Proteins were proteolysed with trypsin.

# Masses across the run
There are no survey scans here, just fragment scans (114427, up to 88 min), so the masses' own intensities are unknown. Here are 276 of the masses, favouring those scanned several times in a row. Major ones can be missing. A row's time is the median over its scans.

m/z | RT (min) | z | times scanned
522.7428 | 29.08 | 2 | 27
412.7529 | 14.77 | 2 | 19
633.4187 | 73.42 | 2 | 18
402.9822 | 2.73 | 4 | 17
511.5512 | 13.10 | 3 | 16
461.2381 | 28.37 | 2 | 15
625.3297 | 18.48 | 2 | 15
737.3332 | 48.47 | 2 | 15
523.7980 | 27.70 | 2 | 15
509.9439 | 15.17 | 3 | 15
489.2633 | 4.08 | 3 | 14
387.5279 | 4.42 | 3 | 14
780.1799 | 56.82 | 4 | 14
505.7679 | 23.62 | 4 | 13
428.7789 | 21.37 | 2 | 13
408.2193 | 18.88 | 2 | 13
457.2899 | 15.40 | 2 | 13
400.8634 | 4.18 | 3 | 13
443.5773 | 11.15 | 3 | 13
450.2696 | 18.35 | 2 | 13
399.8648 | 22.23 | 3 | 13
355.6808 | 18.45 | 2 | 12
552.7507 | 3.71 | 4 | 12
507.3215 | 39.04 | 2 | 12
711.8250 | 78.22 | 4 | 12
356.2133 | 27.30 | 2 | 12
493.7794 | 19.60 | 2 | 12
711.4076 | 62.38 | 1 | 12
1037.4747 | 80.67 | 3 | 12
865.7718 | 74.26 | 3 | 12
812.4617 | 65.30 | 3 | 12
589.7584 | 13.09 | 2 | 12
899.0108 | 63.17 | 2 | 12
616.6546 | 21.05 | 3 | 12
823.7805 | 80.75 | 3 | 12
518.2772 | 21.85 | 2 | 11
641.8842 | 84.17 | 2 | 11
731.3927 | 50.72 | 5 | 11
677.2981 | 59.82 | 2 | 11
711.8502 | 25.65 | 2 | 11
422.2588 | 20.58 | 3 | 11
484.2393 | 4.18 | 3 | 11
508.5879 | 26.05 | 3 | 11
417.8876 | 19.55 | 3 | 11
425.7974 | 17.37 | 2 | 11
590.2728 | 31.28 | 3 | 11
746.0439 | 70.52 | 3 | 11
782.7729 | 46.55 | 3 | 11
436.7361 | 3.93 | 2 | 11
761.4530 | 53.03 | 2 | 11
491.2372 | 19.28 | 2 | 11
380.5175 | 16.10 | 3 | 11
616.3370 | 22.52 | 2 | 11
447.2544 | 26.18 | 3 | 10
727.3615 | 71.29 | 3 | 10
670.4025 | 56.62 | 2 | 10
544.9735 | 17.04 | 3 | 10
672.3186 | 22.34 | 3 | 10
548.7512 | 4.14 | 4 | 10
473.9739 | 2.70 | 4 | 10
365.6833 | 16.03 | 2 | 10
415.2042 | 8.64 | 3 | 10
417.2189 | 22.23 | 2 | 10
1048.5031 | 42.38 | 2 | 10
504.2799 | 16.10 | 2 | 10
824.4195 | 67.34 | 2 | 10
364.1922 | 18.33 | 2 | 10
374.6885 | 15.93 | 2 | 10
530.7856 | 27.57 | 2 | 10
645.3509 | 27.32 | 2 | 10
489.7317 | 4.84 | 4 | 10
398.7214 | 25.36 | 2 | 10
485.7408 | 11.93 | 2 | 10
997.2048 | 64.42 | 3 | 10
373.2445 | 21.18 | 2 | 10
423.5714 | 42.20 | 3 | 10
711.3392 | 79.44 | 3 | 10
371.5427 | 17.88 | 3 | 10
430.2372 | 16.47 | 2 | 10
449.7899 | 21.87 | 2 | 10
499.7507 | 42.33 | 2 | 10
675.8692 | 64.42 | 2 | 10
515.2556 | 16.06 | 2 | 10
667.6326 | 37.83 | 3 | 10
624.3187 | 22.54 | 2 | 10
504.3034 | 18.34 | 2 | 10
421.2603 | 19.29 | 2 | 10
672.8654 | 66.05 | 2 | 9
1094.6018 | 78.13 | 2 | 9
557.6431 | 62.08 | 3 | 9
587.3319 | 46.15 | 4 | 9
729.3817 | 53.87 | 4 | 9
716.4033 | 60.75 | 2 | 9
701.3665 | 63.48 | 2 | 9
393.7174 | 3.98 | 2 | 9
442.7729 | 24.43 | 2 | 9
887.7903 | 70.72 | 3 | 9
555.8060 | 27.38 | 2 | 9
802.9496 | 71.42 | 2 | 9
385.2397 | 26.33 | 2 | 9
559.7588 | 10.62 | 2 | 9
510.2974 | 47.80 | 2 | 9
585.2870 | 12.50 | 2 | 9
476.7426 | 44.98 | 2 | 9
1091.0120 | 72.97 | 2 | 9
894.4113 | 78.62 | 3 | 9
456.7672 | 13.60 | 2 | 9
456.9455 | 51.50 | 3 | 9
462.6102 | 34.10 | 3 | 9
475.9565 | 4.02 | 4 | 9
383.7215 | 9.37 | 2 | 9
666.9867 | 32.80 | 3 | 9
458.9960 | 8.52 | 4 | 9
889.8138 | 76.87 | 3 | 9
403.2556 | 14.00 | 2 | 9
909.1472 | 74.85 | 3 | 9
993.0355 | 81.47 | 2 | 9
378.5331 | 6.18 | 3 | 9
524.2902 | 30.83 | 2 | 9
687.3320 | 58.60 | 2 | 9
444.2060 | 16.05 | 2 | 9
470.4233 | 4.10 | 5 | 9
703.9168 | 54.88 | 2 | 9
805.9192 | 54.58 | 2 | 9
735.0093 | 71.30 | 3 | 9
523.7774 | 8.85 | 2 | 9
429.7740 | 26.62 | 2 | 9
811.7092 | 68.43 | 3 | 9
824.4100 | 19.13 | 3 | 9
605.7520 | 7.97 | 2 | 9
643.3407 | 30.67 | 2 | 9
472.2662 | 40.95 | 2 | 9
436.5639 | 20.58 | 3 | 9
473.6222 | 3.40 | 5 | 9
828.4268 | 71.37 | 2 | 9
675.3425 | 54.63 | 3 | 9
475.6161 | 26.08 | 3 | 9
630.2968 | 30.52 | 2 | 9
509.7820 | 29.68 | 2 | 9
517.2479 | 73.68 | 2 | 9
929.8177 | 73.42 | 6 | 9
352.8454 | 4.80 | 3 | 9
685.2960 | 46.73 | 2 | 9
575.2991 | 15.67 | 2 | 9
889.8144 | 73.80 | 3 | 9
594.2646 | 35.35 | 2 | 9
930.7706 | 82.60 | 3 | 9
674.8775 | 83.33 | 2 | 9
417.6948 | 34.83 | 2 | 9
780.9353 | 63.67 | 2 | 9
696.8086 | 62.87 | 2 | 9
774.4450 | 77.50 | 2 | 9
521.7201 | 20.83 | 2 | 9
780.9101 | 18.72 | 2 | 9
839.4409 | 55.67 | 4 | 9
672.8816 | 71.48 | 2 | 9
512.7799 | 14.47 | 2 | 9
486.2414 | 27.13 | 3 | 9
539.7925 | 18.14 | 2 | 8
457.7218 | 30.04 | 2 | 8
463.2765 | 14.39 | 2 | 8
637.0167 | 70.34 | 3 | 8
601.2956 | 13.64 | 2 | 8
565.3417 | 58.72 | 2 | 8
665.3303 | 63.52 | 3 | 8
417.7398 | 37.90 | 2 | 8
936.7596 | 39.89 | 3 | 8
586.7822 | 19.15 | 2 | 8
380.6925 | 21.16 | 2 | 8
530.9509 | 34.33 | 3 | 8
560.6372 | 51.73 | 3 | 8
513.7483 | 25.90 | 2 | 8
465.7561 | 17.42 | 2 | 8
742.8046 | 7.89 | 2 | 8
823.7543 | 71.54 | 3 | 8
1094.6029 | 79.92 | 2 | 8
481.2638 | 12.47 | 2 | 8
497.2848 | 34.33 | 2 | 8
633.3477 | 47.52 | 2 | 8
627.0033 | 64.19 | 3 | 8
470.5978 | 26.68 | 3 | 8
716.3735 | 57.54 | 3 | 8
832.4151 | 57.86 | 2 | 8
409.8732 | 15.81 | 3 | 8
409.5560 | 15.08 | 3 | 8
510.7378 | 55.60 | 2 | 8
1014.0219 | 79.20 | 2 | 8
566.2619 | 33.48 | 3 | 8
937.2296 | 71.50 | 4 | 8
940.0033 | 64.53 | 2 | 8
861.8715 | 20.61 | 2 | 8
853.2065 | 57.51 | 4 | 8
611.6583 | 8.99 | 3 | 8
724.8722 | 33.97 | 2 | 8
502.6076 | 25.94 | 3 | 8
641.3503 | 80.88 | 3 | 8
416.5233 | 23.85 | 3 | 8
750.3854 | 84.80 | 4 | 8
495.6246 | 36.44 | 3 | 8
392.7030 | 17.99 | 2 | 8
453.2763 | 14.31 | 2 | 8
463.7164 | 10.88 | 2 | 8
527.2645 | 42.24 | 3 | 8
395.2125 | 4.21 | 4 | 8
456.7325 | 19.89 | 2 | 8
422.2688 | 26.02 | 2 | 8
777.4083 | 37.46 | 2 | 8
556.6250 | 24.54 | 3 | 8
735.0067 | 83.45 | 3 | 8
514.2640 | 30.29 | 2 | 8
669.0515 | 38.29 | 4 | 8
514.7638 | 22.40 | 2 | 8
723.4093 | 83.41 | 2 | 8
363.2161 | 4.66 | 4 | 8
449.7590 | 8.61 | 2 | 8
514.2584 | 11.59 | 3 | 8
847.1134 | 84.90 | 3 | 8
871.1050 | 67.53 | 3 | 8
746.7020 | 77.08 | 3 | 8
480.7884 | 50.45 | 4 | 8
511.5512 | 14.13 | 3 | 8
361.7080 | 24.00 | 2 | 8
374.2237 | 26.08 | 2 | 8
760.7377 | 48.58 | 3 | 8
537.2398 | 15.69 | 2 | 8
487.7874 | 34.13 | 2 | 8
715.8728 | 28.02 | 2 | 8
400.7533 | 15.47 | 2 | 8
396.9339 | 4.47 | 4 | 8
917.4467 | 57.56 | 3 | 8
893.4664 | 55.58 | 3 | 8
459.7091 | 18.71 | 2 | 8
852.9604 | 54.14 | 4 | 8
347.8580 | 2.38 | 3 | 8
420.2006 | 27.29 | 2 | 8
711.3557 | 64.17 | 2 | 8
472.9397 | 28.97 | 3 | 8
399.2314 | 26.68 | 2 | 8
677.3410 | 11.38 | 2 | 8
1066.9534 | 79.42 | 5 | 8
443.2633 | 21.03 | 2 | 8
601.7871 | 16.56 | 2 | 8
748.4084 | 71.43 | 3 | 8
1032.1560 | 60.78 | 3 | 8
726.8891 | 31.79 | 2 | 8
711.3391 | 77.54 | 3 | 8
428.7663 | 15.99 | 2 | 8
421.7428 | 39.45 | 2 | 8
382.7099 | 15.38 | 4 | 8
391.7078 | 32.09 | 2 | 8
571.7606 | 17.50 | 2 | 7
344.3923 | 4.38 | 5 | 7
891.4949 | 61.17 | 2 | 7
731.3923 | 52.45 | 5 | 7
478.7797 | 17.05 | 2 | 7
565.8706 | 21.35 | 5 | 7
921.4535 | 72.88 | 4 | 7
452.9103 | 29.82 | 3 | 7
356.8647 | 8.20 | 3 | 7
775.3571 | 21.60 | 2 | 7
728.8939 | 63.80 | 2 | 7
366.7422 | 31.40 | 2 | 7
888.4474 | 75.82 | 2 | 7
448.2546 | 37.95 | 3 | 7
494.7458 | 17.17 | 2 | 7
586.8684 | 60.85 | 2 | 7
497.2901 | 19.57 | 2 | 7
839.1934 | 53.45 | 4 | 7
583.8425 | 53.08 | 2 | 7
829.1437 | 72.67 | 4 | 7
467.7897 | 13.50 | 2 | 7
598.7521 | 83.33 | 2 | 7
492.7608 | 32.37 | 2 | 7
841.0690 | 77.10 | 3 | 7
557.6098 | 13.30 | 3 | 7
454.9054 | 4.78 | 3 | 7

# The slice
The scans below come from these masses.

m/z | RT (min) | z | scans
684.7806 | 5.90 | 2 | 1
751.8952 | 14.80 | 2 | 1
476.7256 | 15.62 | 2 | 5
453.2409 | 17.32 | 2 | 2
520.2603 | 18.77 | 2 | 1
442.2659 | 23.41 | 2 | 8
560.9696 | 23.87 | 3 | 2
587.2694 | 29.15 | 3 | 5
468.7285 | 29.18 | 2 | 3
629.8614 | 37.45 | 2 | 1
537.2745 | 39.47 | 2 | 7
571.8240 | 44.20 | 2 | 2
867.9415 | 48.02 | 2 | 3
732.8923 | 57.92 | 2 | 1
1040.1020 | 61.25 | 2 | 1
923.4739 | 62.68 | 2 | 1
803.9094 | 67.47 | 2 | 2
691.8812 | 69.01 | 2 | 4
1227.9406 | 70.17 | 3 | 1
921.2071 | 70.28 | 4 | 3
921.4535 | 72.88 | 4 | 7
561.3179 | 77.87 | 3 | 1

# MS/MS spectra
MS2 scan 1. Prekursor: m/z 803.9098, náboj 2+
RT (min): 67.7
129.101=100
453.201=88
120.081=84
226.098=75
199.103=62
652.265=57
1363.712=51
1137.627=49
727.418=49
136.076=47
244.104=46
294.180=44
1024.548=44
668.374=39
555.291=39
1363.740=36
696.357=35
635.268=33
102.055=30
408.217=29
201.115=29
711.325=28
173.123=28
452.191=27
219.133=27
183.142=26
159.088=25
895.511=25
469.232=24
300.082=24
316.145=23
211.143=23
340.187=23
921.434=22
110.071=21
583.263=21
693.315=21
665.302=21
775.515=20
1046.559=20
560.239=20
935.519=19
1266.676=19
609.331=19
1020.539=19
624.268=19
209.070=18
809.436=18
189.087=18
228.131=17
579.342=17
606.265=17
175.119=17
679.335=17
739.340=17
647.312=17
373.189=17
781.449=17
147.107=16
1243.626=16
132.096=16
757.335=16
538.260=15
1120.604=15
Call: ENPELENLLFNKF - 99%
Interpreted peaks:
ion	m/z
a1	102.055
imm. F	120.081
y2	294.180
int(PEL)	340.187
y3	408.217
y4-NH3	538.260
y4	555.291
b5	583.263
y5	668.374
int(PELENL)	696.357
y6	781.449
y7	895.511
b8-H2O	921.434
y8	1024.548
y9-NH3	1120.604
y9	1137.627
y10	1266.676
y11	1363.712

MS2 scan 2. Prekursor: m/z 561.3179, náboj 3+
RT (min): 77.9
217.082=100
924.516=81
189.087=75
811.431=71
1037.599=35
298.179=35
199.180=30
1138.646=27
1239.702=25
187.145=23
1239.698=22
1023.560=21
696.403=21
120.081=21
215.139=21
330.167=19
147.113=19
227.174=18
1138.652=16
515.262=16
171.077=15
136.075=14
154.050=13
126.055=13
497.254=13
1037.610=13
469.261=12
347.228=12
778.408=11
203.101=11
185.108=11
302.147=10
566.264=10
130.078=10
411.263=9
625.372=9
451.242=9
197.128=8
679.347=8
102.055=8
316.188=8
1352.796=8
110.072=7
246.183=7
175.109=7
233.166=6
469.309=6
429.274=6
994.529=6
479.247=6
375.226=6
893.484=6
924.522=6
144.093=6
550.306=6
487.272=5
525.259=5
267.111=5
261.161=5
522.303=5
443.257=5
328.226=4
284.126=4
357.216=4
Call: SEILTTLIDALHEVK - 99%
Interpreted peaks:
ion	m/z
imm. E	102.055
imm. H	110.072
y1	147.113
int(TT-CO)	175.109
int(LT-CO)	187.145
a2	189.087
int(LT-H2O)	197.128
int(IL-CO)	199.180
int(TT)	203.101
int(LT)	215.139
b2	217.082
int(IL)	227.174
y2	246.183
int(HE)	267.111
int(LTT-H2O)	298.179
int(LTT)	316.188
int(ILT)	328.226
b3	330.167
y3-H2O	357.216
y3	375.226
int(ILTT)	429.274
b4	443.257
y5	625.372
y6	696.403
y7	811.431
y8	924.516
y9	1037.599
y10	1138.646
y11	1239.698
y12	1352.796

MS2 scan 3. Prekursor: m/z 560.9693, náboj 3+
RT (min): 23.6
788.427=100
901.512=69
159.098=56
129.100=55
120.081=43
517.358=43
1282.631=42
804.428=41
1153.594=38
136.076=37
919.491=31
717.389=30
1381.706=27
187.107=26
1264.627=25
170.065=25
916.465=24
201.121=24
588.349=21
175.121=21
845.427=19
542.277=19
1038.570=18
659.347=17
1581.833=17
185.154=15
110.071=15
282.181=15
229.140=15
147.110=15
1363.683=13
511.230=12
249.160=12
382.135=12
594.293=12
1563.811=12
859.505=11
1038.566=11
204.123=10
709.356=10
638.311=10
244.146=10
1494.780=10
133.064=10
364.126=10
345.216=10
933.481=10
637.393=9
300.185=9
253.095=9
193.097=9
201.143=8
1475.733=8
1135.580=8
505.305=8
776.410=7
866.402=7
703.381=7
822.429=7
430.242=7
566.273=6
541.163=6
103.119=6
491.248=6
Call: VSLVEDHIAEGSVAVR - 99%
Interpreted peaks:
ion	m/z
imm. H	110.071
y1	175.121
b2	187.107
int(SL)	201.121
int(DH)	253.095
b3-H2O	282.181
int(EDH-H2O)	364.126
int(EDH)	382.135
y6	588.349
y7	717.389
y8	788.427
y9	901.512
y10	1038.570
y11-H2O	1135.580
y11	1153.594
y12-H2O	1264.627
y12	1282.631
y13-H2O	1363.683
y13	1381.706
y14	1494.780
y15-H2O	1563.811
y15	1581.833

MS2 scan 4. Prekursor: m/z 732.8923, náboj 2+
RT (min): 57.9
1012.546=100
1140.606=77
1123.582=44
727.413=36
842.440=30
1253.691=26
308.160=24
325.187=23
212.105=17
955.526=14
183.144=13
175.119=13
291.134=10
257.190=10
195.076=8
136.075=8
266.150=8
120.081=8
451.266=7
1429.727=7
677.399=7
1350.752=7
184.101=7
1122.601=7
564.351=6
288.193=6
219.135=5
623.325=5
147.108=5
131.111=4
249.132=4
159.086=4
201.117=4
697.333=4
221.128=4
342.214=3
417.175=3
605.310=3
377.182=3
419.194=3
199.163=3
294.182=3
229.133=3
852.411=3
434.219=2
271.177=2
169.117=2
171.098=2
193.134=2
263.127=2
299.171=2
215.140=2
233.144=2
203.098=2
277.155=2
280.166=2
Call: NPLQGLDYLYIR - 99%
Interpreted peaks:
ion	m/z
imm. Y	136.075
y1	175.119
b2-NH3	195.076
b2	212.105
y2-NH3	271.177
int(YL)	277.155
int(LQG)	299.171
b3-NH3	308.160
b3	325.187
y3	451.266
y4	564.351
y5	727.413
y6	842.440
y7	955.526
y8	1012.546
y9-H2O	1122.601
y9-NH3	1123.582
y9	1140.606
y10	1253.691
y11	1350.752

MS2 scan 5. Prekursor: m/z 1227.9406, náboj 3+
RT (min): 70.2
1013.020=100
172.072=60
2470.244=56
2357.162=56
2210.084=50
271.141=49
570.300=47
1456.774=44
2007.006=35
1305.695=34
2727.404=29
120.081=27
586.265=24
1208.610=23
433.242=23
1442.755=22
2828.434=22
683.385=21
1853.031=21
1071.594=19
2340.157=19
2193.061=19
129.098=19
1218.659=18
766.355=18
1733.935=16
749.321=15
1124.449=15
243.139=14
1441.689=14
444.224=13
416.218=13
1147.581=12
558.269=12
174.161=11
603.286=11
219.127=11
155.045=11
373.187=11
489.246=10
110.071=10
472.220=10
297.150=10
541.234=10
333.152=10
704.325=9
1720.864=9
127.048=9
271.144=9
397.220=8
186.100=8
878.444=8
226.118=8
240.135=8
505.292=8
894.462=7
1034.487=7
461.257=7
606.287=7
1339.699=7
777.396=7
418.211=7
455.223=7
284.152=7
Call: GNVFANYSTGSILFGEPATNAQHSFFQLLHQGTK - 75% or GNVFANYSTGSILFGEPATNAQHSFFQLIHQGTK - 15%
These differ only by I and L, which have the same mass.
Interpreted peaks, taking the likeliest candidate:
ion	m/z
imm. H	110.071
imm. F	120.081
b2-NH3	155.045
b2	172.072
b3	271.141
y4-NH3	416.218
b4	418.211
y4	433.242
int(PATNA)	455.223
b5-NH3	472.220
b5	489.246
y5	570.300
b6-NH3	586.265
b6	603.286
y6	683.385
b7-NH3	749.321
b7	766.355
y13-NH3(2+)	777.396
y15(2+)	878.444
y18(2+)	1013.020
y9	1071.594
y10	1218.659
y11	1305.695
y12	1442.755
y18-H2O	2007.006
y21-H2O	2340.157

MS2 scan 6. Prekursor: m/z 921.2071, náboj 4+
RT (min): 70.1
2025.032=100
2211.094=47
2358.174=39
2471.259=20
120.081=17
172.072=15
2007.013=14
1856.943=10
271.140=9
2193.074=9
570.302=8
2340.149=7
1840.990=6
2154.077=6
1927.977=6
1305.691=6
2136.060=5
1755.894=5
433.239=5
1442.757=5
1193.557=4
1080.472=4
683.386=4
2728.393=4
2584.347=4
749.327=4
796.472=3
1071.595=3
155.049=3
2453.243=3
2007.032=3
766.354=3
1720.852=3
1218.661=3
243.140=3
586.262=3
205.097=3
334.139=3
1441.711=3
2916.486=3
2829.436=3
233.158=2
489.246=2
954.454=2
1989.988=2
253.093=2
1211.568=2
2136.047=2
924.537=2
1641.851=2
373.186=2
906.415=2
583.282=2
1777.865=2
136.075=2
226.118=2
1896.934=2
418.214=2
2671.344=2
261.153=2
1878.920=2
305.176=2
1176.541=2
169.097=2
Call: GNVFANYSTGSILFGEPATNAQHSFFQLLHQGTK - 80% or GNVFANYSTGSILFGEPATNAQHSFFQLIHQGTK - 20%
These differ only by I and L, which have the same mass.
Interpreted peaks, taking the likeliest candidate:
ion	m/z
imm. F	120.081
imm. Y	136.075
int(PA)	169.097
b2	172.072
int(FG)	205.097
b3	271.140
int(FGE)	334.139
b4	418.214
y4	433.239
b5	489.246
y5	570.302
int(PATNAQ)	583.282
b6-NH3	586.262
y6	683.386
b7-NH3	749.327
b7	766.354
y7	796.472
y8	924.537
y9	1071.595
b11-H2O	1080.472
b12-H2O	1193.557
b12	1211.568
y10	1218.661
y11	1305.691
y12	1442.757
y14	1641.851
y15	1755.894
y16	1856.943
y17	1927.977
y18-H2O	2007.013
y18	2025.032
y19-H2O	2136.060
y19	2154.077
y20-H2O	2193.074
y20	2211.094
y21-H2O	2340.149
y21	2358.174
y22-H2O	2453.243
y22	2471.259
y23	2584.347
y24	2671.344
y25	2728.393
y26	2829.436
y27	2916.486

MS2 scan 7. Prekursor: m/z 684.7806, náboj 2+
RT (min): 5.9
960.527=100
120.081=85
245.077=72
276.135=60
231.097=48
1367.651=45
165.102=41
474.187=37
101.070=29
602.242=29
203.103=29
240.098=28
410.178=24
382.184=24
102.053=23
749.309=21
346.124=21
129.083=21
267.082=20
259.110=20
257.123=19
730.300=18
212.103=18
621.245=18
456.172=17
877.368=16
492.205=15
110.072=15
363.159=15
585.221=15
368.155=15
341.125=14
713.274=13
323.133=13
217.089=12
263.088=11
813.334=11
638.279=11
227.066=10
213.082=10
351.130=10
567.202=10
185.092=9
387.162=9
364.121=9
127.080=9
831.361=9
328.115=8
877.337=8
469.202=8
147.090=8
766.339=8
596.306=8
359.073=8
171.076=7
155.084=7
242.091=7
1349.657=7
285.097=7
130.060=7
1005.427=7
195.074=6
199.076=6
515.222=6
Call: FQSEEQQQTED - 99%
Interpreted peaks:
ion	m/z
imm. Q	101.070
imm. E	102.053
imm. F	120.081
y2-H2O	245.077
b2-NH3	259.110
y2	263.088
b2	276.135
y3-H2O	346.124
b3	363.159
y4-H2O	474.187
b4	492.205
y5-H2O	602.242
b5	621.245
y6-H2O	730.300
b6	749.309
b7	877.368
b8	1005.427

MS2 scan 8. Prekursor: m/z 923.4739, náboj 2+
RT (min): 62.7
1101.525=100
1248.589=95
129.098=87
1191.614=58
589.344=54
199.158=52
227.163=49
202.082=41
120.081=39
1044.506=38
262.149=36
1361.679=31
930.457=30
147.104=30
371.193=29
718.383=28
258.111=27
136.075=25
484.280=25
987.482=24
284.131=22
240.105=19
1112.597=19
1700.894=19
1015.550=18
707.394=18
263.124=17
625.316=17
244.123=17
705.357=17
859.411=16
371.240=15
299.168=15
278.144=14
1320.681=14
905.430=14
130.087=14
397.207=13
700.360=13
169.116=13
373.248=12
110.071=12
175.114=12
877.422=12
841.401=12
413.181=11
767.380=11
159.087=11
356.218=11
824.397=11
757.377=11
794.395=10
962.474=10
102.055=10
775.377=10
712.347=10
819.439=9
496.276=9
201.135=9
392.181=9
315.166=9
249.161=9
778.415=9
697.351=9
Call: LLEQLFGGGPDEPTLMK picked at isotope +1 - 99%
Interpreted peaks:
ion	m/z
imm. E	102.055
imm. F	120.081
y1-NH3	130.087
b3	356.218
int(LEQ)	371.193
b4	484.280
y5	589.344
y6	718.383
y8	930.457
y9	987.482
y10	1044.506
y11	1101.525
y12	1248.589
y13	1361.679

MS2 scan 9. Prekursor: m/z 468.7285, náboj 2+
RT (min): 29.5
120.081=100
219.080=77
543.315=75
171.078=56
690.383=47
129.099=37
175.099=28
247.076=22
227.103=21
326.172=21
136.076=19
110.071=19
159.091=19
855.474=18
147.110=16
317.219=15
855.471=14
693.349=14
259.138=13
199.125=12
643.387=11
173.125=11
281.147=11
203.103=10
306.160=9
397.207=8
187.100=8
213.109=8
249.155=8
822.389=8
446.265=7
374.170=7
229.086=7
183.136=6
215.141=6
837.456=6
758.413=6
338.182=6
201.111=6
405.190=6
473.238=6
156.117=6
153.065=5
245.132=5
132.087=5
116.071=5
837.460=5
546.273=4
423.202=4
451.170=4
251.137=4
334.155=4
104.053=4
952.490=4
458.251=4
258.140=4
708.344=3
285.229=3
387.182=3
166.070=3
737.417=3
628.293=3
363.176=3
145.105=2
Call: DMFPEVAK - 95%
Interpreted peaks:
ion	m/z
imm. M	104.053
imm. F	120.081
a2	219.080
b2	247.076
y3	317.219
int(PEV)	326.172
int(FPE)	374.170
int(PEVA)	397.207
y4	446.265
int(FPEV)	473.238
y5	543.315
y6	690.383

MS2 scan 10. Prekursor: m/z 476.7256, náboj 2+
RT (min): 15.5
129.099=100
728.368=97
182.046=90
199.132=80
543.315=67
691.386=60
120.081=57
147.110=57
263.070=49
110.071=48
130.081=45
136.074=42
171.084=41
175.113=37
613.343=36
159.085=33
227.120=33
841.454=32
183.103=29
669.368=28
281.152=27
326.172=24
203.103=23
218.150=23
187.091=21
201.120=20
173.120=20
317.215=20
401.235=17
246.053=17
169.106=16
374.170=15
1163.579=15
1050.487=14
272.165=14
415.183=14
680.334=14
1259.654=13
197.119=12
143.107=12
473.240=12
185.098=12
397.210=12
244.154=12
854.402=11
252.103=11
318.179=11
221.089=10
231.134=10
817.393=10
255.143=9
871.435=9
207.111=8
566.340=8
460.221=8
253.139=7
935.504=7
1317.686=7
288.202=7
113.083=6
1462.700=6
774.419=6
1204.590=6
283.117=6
Relative to scan 9, this peptide measures about 15.99 Da heavier. The peaks in common include that scan's y3 and y5. Moved by the same mass: scan 9's b2 to 263.070.
Call: DM(+15.99)FPEVAK - 98%
Interpreted peaks:
ion	m/z
imm. F	120.081
y1	147.110
y2-NH3	201.120
y2	218.150
b2	263.070
y5(2+)	272.165
y3	317.215
y5	543.315

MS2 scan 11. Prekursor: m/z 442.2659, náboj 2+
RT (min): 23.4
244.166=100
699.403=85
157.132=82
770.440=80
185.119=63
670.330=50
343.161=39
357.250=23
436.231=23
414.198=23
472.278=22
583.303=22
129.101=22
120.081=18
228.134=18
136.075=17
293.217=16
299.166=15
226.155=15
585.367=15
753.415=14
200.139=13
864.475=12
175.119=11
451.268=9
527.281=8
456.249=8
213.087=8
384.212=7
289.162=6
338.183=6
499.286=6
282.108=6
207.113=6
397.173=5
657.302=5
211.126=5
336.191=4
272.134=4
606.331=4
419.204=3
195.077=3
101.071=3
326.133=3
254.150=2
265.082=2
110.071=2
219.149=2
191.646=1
Call: LANIDLPK - 99%
Interpreted peaks:
ion	m/z
y1-H2O	129.101
a2	157.132
int(NI-CO)	200.139
y2-H2O	226.155
int(NI)	228.134
y2	244.166
int(NID)	343.161
y3	357.250
int(ANID)	414.198
int(NIDL)	456.249
y4	472.278
a5	499.286
b5	527.281
y5	585.367
y6	699.403
y7-NH3	753.415
y7	770.440

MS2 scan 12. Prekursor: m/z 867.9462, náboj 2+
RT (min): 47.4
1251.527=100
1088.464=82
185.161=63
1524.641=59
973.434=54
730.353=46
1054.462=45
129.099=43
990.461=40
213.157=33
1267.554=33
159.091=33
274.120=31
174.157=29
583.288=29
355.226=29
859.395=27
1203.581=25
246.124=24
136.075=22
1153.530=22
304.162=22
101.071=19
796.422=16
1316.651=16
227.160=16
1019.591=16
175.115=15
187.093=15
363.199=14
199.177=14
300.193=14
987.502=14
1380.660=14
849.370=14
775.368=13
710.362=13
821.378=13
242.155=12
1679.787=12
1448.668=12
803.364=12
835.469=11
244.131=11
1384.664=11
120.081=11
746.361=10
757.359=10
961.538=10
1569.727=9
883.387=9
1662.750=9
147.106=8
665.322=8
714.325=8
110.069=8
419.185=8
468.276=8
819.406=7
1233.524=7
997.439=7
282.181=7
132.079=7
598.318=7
Call: LLQLNVGNAM(+15.99)FVDER - 99%
Interpreted peaks:
ion	m/z
imm. Q	101.071
imm. F	120.081
a2	199.177
y2	304.162
y3	419.185
y5	665.322
y13-NH3(2+)	746.361
b8-NH3	835.469
y7	883.387
y9-CH4SO	990.461
y8	997.439
y9	1054.462
y10	1153.530
y11-CH4SO	1203.581
y11	1267.554
y12-CH4SO	1316.651
y12	1380.660

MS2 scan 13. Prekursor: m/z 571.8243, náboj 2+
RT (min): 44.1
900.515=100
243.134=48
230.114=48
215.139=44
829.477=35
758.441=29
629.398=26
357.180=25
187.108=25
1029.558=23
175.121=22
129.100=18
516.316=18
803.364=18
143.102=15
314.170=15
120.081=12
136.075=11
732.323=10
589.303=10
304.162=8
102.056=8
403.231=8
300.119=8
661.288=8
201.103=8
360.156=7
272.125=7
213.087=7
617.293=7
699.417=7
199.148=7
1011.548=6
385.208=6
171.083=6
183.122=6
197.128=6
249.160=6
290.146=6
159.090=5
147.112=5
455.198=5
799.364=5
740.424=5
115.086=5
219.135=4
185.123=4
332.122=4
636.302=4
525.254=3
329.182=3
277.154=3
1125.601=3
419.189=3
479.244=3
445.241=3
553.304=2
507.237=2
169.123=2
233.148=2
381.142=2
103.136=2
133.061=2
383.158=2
Call: LEAAELLIDR - 99%
Interpreted peaks:
ion	m/z
imm. E	102.056
y1	175.121
a2	215.139
b2	243.134
int(EAA)	272.125
y2	290.146
b3	314.170
b4	385.208
y3	403.231
y4	516.316
y5	629.398
b7	740.424
y6	758.441
y7	829.477
y8	900.515
y9-H2O	1011.548
y9	1029.558

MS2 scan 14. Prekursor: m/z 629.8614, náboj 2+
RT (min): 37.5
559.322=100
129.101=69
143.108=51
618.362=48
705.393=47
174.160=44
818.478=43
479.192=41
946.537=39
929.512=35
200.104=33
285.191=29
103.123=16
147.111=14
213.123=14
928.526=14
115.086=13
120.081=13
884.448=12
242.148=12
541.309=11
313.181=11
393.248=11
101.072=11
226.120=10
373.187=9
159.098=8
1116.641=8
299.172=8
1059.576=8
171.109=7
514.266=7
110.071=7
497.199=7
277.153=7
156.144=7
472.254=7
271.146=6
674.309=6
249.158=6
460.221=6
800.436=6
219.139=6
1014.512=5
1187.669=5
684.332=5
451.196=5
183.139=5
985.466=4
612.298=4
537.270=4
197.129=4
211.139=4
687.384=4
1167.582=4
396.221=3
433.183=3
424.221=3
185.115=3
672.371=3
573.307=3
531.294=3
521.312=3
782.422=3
Call: AAGIQLSPQFVK - 99%
Interpreted peaks:
ion	m/z
imm. Q	101.072
a2	115.086
imm. F	120.081
y1-H2O	129.101
y1	147.111
b3	200.104
int(AGI)	242.148
a4	285.191
int(GIQ)	299.172
b4	313.181
int(PQF)	373.187
y3	393.248
b5-NH3	424.221
int(SPQF)	460.221
int(PQFV)	472.254
y4	521.312
y5	618.362
y6-H2O	687.384
y6	705.393
y7	818.478
y8-H2O	928.526
y8-NH3	929.512
y8	946.537
y10	1116.641
y11	1187.669

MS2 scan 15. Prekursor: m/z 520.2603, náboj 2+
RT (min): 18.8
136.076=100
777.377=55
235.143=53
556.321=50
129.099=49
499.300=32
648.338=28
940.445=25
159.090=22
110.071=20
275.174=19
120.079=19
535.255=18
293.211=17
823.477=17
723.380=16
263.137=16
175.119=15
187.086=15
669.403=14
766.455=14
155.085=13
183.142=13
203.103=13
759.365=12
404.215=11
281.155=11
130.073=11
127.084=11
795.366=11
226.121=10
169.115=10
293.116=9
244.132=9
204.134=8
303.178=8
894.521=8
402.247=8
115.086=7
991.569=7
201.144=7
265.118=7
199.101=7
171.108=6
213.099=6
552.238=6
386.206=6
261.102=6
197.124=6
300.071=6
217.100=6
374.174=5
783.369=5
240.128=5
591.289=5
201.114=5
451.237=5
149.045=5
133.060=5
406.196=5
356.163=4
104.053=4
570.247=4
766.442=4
Call: VYELMEAGK - 99%
Interpreted peaks:
ion	m/z
imm. M	104.053
imm. Y	136.076
y2	204.134
a2	235.143
b2	263.137
y3	275.174
b3-H2O	374.174
y4-H2O	386.206
y4	404.215
int(YEL)	406.196
y5	535.255
y6	648.338
y7-H2O	759.365
y7	777.377
y8	940.445
Further peaks fit a co-eluting peptide: GETGPAGPAGPIGPVGAR, 3+, precursor 520.94. Ions: y1 175.119, y3 303.178, y4 402.247, y5 499.300, y6 556.321, y7 669.403, y8 766.455, b10 795.366, y9 823.477, y10 894.521, y11 991.569

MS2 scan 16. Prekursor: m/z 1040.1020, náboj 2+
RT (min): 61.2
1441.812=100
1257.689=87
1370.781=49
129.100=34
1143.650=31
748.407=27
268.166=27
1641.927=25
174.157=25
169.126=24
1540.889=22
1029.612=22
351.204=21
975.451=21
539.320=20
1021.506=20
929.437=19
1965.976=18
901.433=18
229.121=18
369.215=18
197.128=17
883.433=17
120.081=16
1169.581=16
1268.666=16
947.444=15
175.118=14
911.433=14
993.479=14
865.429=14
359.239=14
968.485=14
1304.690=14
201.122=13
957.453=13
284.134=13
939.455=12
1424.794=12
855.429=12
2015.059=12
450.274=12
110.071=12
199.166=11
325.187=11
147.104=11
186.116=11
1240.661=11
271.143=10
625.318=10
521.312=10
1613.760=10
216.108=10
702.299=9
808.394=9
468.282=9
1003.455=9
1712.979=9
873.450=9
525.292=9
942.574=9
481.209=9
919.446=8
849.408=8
Call: GIPVATVAINNSTNAALLAIR - 99%
Interpreted peaks:
ion	m/z
y1	175.118
int(PV)	197.128
int(TV)	201.122
b3	268.166
y3	359.239
int(PVAT)	369.215
int(PVATV)	468.282
b6-H2O	521.312
b6	539.320
y9	942.574
y10	1029.612
y11	1143.650
y12-NH3	1240.661
y12	1257.689
y13	1370.781
y14-NH3	1424.794
y14	1441.812
y15	1540.889
y16	1641.927
y17	1712.979

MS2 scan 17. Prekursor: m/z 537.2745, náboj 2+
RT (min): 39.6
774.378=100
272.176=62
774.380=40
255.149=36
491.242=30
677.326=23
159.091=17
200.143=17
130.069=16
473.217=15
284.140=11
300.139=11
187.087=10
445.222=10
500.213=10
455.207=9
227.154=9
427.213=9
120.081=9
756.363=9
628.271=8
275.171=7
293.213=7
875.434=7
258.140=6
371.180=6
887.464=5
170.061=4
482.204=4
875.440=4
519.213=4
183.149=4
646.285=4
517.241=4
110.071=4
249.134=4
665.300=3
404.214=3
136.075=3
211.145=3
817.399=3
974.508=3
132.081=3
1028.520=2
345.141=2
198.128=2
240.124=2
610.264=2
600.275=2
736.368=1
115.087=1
Call: WLPWSEQK - 99%
Interpreted peaks:
ion	m/z
imm. W	159.091
int(LP-CO)	183.149
int(LP)	211.145
a2	272.176
y2	275.171
int(PW)	284.140
int(SEQ)	345.141
y3	404.214
y4	491.242
int(PWSE)	500.213
int(PWSEQ)	628.271
y5	677.326
y6-H2O	756.363
y6	774.378
y7	887.464

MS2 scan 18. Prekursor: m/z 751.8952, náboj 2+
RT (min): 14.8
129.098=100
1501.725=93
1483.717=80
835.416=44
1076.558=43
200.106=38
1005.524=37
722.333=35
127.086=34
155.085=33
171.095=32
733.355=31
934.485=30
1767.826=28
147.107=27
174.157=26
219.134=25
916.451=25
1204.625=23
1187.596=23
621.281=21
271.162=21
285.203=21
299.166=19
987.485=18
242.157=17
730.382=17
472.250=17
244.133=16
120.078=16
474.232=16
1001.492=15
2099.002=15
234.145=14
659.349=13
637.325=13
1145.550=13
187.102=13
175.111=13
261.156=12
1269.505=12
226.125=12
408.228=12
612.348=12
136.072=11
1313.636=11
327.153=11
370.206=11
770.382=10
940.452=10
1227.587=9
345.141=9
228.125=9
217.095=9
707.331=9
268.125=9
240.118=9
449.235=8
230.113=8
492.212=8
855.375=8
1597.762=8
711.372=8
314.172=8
Call: GAAVQAAVLTGDQSSK - 99%
Interpreted peaks:
ion	m/z
b3	200.106
y2	234.145
int(AAVQ)	370.206
y4	449.235
y6	621.281
y7	722.333
y8	835.416
y9	934.485
y10	1005.524
y11	1076.558
y12-NH3	1187.596
y12	1204.625

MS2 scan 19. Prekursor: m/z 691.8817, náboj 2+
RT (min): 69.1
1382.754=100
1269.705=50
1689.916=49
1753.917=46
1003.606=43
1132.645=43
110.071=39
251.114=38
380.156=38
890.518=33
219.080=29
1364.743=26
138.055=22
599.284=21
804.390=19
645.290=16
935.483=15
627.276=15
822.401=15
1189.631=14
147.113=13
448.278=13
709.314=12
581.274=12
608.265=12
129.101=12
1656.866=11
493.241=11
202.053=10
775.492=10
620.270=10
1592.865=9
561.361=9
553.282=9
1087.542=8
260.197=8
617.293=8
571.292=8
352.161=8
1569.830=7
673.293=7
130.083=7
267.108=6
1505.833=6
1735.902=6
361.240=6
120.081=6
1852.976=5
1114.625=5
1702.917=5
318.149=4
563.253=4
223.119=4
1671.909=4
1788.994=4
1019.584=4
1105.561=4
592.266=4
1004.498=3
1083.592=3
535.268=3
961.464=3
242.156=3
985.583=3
Call: (+42.01)-AHEIDTILSTLK - 99%
Interpreted peaks:
ion	m/z
imm. H	110.071
y1-H2O	129.101
y1	147.113
a2	223.119
b2	251.114
y2	260.197
int(HE)	267.108
a3	352.161
b3	380.156
y4	448.278
b4	493.241
b10-H2O(2+)	553.282
y5	561.361
b5	608.265
b6	709.314
y7	775.492
b7-H2O	804.390
b7	822.401
y8	890.518
b8	935.483
y9	1003.606
b9-H2O	1004.498
b10-H2O	1105.561
y10-H2O	1114.625
y10	1132.645
y11	1269.705
precursor	1382.754

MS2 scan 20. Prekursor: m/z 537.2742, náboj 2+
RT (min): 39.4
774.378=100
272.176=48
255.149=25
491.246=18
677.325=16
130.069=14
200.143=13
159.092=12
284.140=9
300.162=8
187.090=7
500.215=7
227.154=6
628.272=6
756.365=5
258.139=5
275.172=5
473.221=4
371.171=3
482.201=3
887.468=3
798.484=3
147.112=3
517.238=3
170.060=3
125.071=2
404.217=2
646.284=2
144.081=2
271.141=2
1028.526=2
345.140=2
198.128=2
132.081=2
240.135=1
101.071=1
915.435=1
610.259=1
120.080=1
The same precursor as scan 17 and at about the same time. The peaks in common include scan 17's y2, y3, y4, y5, y6 and y7.
Call: WLPWSEQK - 99%
Interpreted peaks:
ion	m/z
imm. Q	101.071
y1	147.112
imm. W	159.092
a2	272.176
y2	275.172
int(PW)	284.140
int(SEQ)	345.140
int(PWS)	371.171
y3	404.217
y4	491.246
int(PWSE)	500.215
int(PWSEQ)	628.272
y5	677.325
y6-H2O	756.365
y6	774.378
y7	887.468

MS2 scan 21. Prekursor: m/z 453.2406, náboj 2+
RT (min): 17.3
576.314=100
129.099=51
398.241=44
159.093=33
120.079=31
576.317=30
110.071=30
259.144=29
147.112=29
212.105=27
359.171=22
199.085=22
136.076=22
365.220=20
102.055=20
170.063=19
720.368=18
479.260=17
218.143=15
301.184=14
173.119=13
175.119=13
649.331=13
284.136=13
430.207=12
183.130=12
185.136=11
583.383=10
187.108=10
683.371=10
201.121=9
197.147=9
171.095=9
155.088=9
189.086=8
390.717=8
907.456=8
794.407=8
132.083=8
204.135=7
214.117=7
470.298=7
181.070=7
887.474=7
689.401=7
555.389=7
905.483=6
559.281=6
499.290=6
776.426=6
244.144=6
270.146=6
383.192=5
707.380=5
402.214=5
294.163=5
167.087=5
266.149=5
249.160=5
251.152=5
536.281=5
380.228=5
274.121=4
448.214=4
Call: ESIPNFAK - 99%
Interpreted peaks:
ion	m/z
a1	102.055
imm. F	120.079
y1	147.112
a2	189.086
y2-NH3	201.121
int(PNF)	359.171
y3	365.220
int(PNFA)	430.207
y4	479.260
y5-NH3	559.281
y5	576.314
y6	689.401
y7	776.426

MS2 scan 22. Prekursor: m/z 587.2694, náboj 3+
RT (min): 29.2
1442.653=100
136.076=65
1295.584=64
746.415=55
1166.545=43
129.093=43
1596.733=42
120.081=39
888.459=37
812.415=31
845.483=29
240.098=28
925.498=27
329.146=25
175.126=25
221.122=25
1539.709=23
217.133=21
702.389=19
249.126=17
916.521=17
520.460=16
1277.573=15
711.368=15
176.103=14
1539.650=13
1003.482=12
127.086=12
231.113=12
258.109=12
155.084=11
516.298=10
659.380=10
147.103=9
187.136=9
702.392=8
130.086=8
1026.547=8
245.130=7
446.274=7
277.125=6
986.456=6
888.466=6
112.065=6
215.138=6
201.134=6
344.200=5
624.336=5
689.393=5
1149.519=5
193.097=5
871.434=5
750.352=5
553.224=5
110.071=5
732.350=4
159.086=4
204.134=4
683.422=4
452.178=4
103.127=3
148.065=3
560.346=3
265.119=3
Call: YGPFEYDADEELRR - 99%
Interpreted peaks:
ion	m/z
imm. F	120.081
imm. Y	136.076
a2	193.097
int(PF-CO)	217.133
int(PF)	245.130
y5	702.389
y7-NH3	871.434
y7	888.459
y8-NH3	986.456
y8	1003.482
y9-NH3	1149.519
y9	1166.545
y10-H2O	1277.573
y10	1295.584
y11	1442.653
y12	1539.709
y13	1596.733

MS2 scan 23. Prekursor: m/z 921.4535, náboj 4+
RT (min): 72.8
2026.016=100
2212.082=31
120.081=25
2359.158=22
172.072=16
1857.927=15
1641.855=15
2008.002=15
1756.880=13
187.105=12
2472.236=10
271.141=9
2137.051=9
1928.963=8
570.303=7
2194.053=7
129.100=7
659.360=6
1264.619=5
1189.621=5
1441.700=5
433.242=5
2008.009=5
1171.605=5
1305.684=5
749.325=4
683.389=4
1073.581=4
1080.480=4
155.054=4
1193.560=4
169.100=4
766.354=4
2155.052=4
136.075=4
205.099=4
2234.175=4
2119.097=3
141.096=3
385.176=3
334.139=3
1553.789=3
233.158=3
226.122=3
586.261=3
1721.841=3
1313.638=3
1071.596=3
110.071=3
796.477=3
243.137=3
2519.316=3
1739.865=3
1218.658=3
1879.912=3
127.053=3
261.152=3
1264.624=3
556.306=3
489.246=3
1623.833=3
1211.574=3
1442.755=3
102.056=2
Call: GNVFANYSTGSILFGEPATN(+0.98)AQHSFFQLIHQGTK - 45% or GNVFANYSTGSILFGEPATN(+0.98)AQHSFFQLLHQGTK - 45%
These differ only by I and L, which have the same mass.
Interpreted peaks, taking the likeliest candidate:
ion	m/z
imm. E	102.056
imm. H	110.071
imm. F	120.081
imm. Y	136.075
b2	172.072
int(FG)	205.099
b3	271.141
int(FGE)	334.139
int(PATN(+0.98))	385.176
y4	433.242
b5	489.246
y5	570.303
b6-NH3	586.261
y6	683.389
b7-NH3	749.325
b7	766.354
y7	796.477
y9	1071.596
b11-H2O	1080.480
b12-H2O	1193.560
b12	1211.574
y10	1218.658
y12	1442.755
y13-NH3	1553.789
y14-H2O	1623.833
y14	1641.855
y15-NH3	1739.865
y15	1756.880
y16	1857.927
y17	1928.963
y18-H2O	2008.002
y18	2026.016
y19-H2O	2137.051
y19	2155.052
y20-H2O	2194.053
y20	2212.082
y21	2359.158
y22	2472.236

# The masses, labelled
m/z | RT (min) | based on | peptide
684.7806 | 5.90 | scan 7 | FQSEEQQQTED
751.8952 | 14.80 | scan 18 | GAAVQAAVLTGDQSSK
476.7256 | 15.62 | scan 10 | DM(+15.99)FPEVAK
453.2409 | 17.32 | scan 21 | ESIPNFAK
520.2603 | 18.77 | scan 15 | VYELMEAGK
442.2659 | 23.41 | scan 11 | LANIDLPK
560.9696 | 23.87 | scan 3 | VSLVEDHIAEGSVAVR
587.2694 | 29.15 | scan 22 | YGPFEYDADEELRR
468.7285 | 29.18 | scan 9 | DMFPEVAK
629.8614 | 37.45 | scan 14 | AAGIQLSPQFVK
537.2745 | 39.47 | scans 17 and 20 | WLPWSEQK
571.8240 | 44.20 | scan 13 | LEAAELLIDR
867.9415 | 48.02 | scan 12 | LLQLNVGNAM(+15.99)FVDER
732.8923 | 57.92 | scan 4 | NPLQGLDYLYIR
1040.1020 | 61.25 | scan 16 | GIPVATVAINNSTNAALLAIR
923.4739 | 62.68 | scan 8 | LLEQLFGGGPDEPTLMK picked at isotope +1
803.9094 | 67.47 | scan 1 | ENPELENLLFNKF
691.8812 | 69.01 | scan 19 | (+42.01)-AHEIDTILSTLK
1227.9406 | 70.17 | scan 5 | GNVFANYSTGSILFGEPATNAQHSFFQLLHQGTK (I or L uncertain)
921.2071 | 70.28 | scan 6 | GNVFANYSTGSILFGEPATNAQHSFFQLLHQGTK (I or L uncertain)
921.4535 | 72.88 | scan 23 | GNVFANYSTGSILFGEPATN(+0.98)AQHSFFQLIHQGTK (I or L uncertain)
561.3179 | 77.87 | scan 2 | SEILTTLIDALHEVK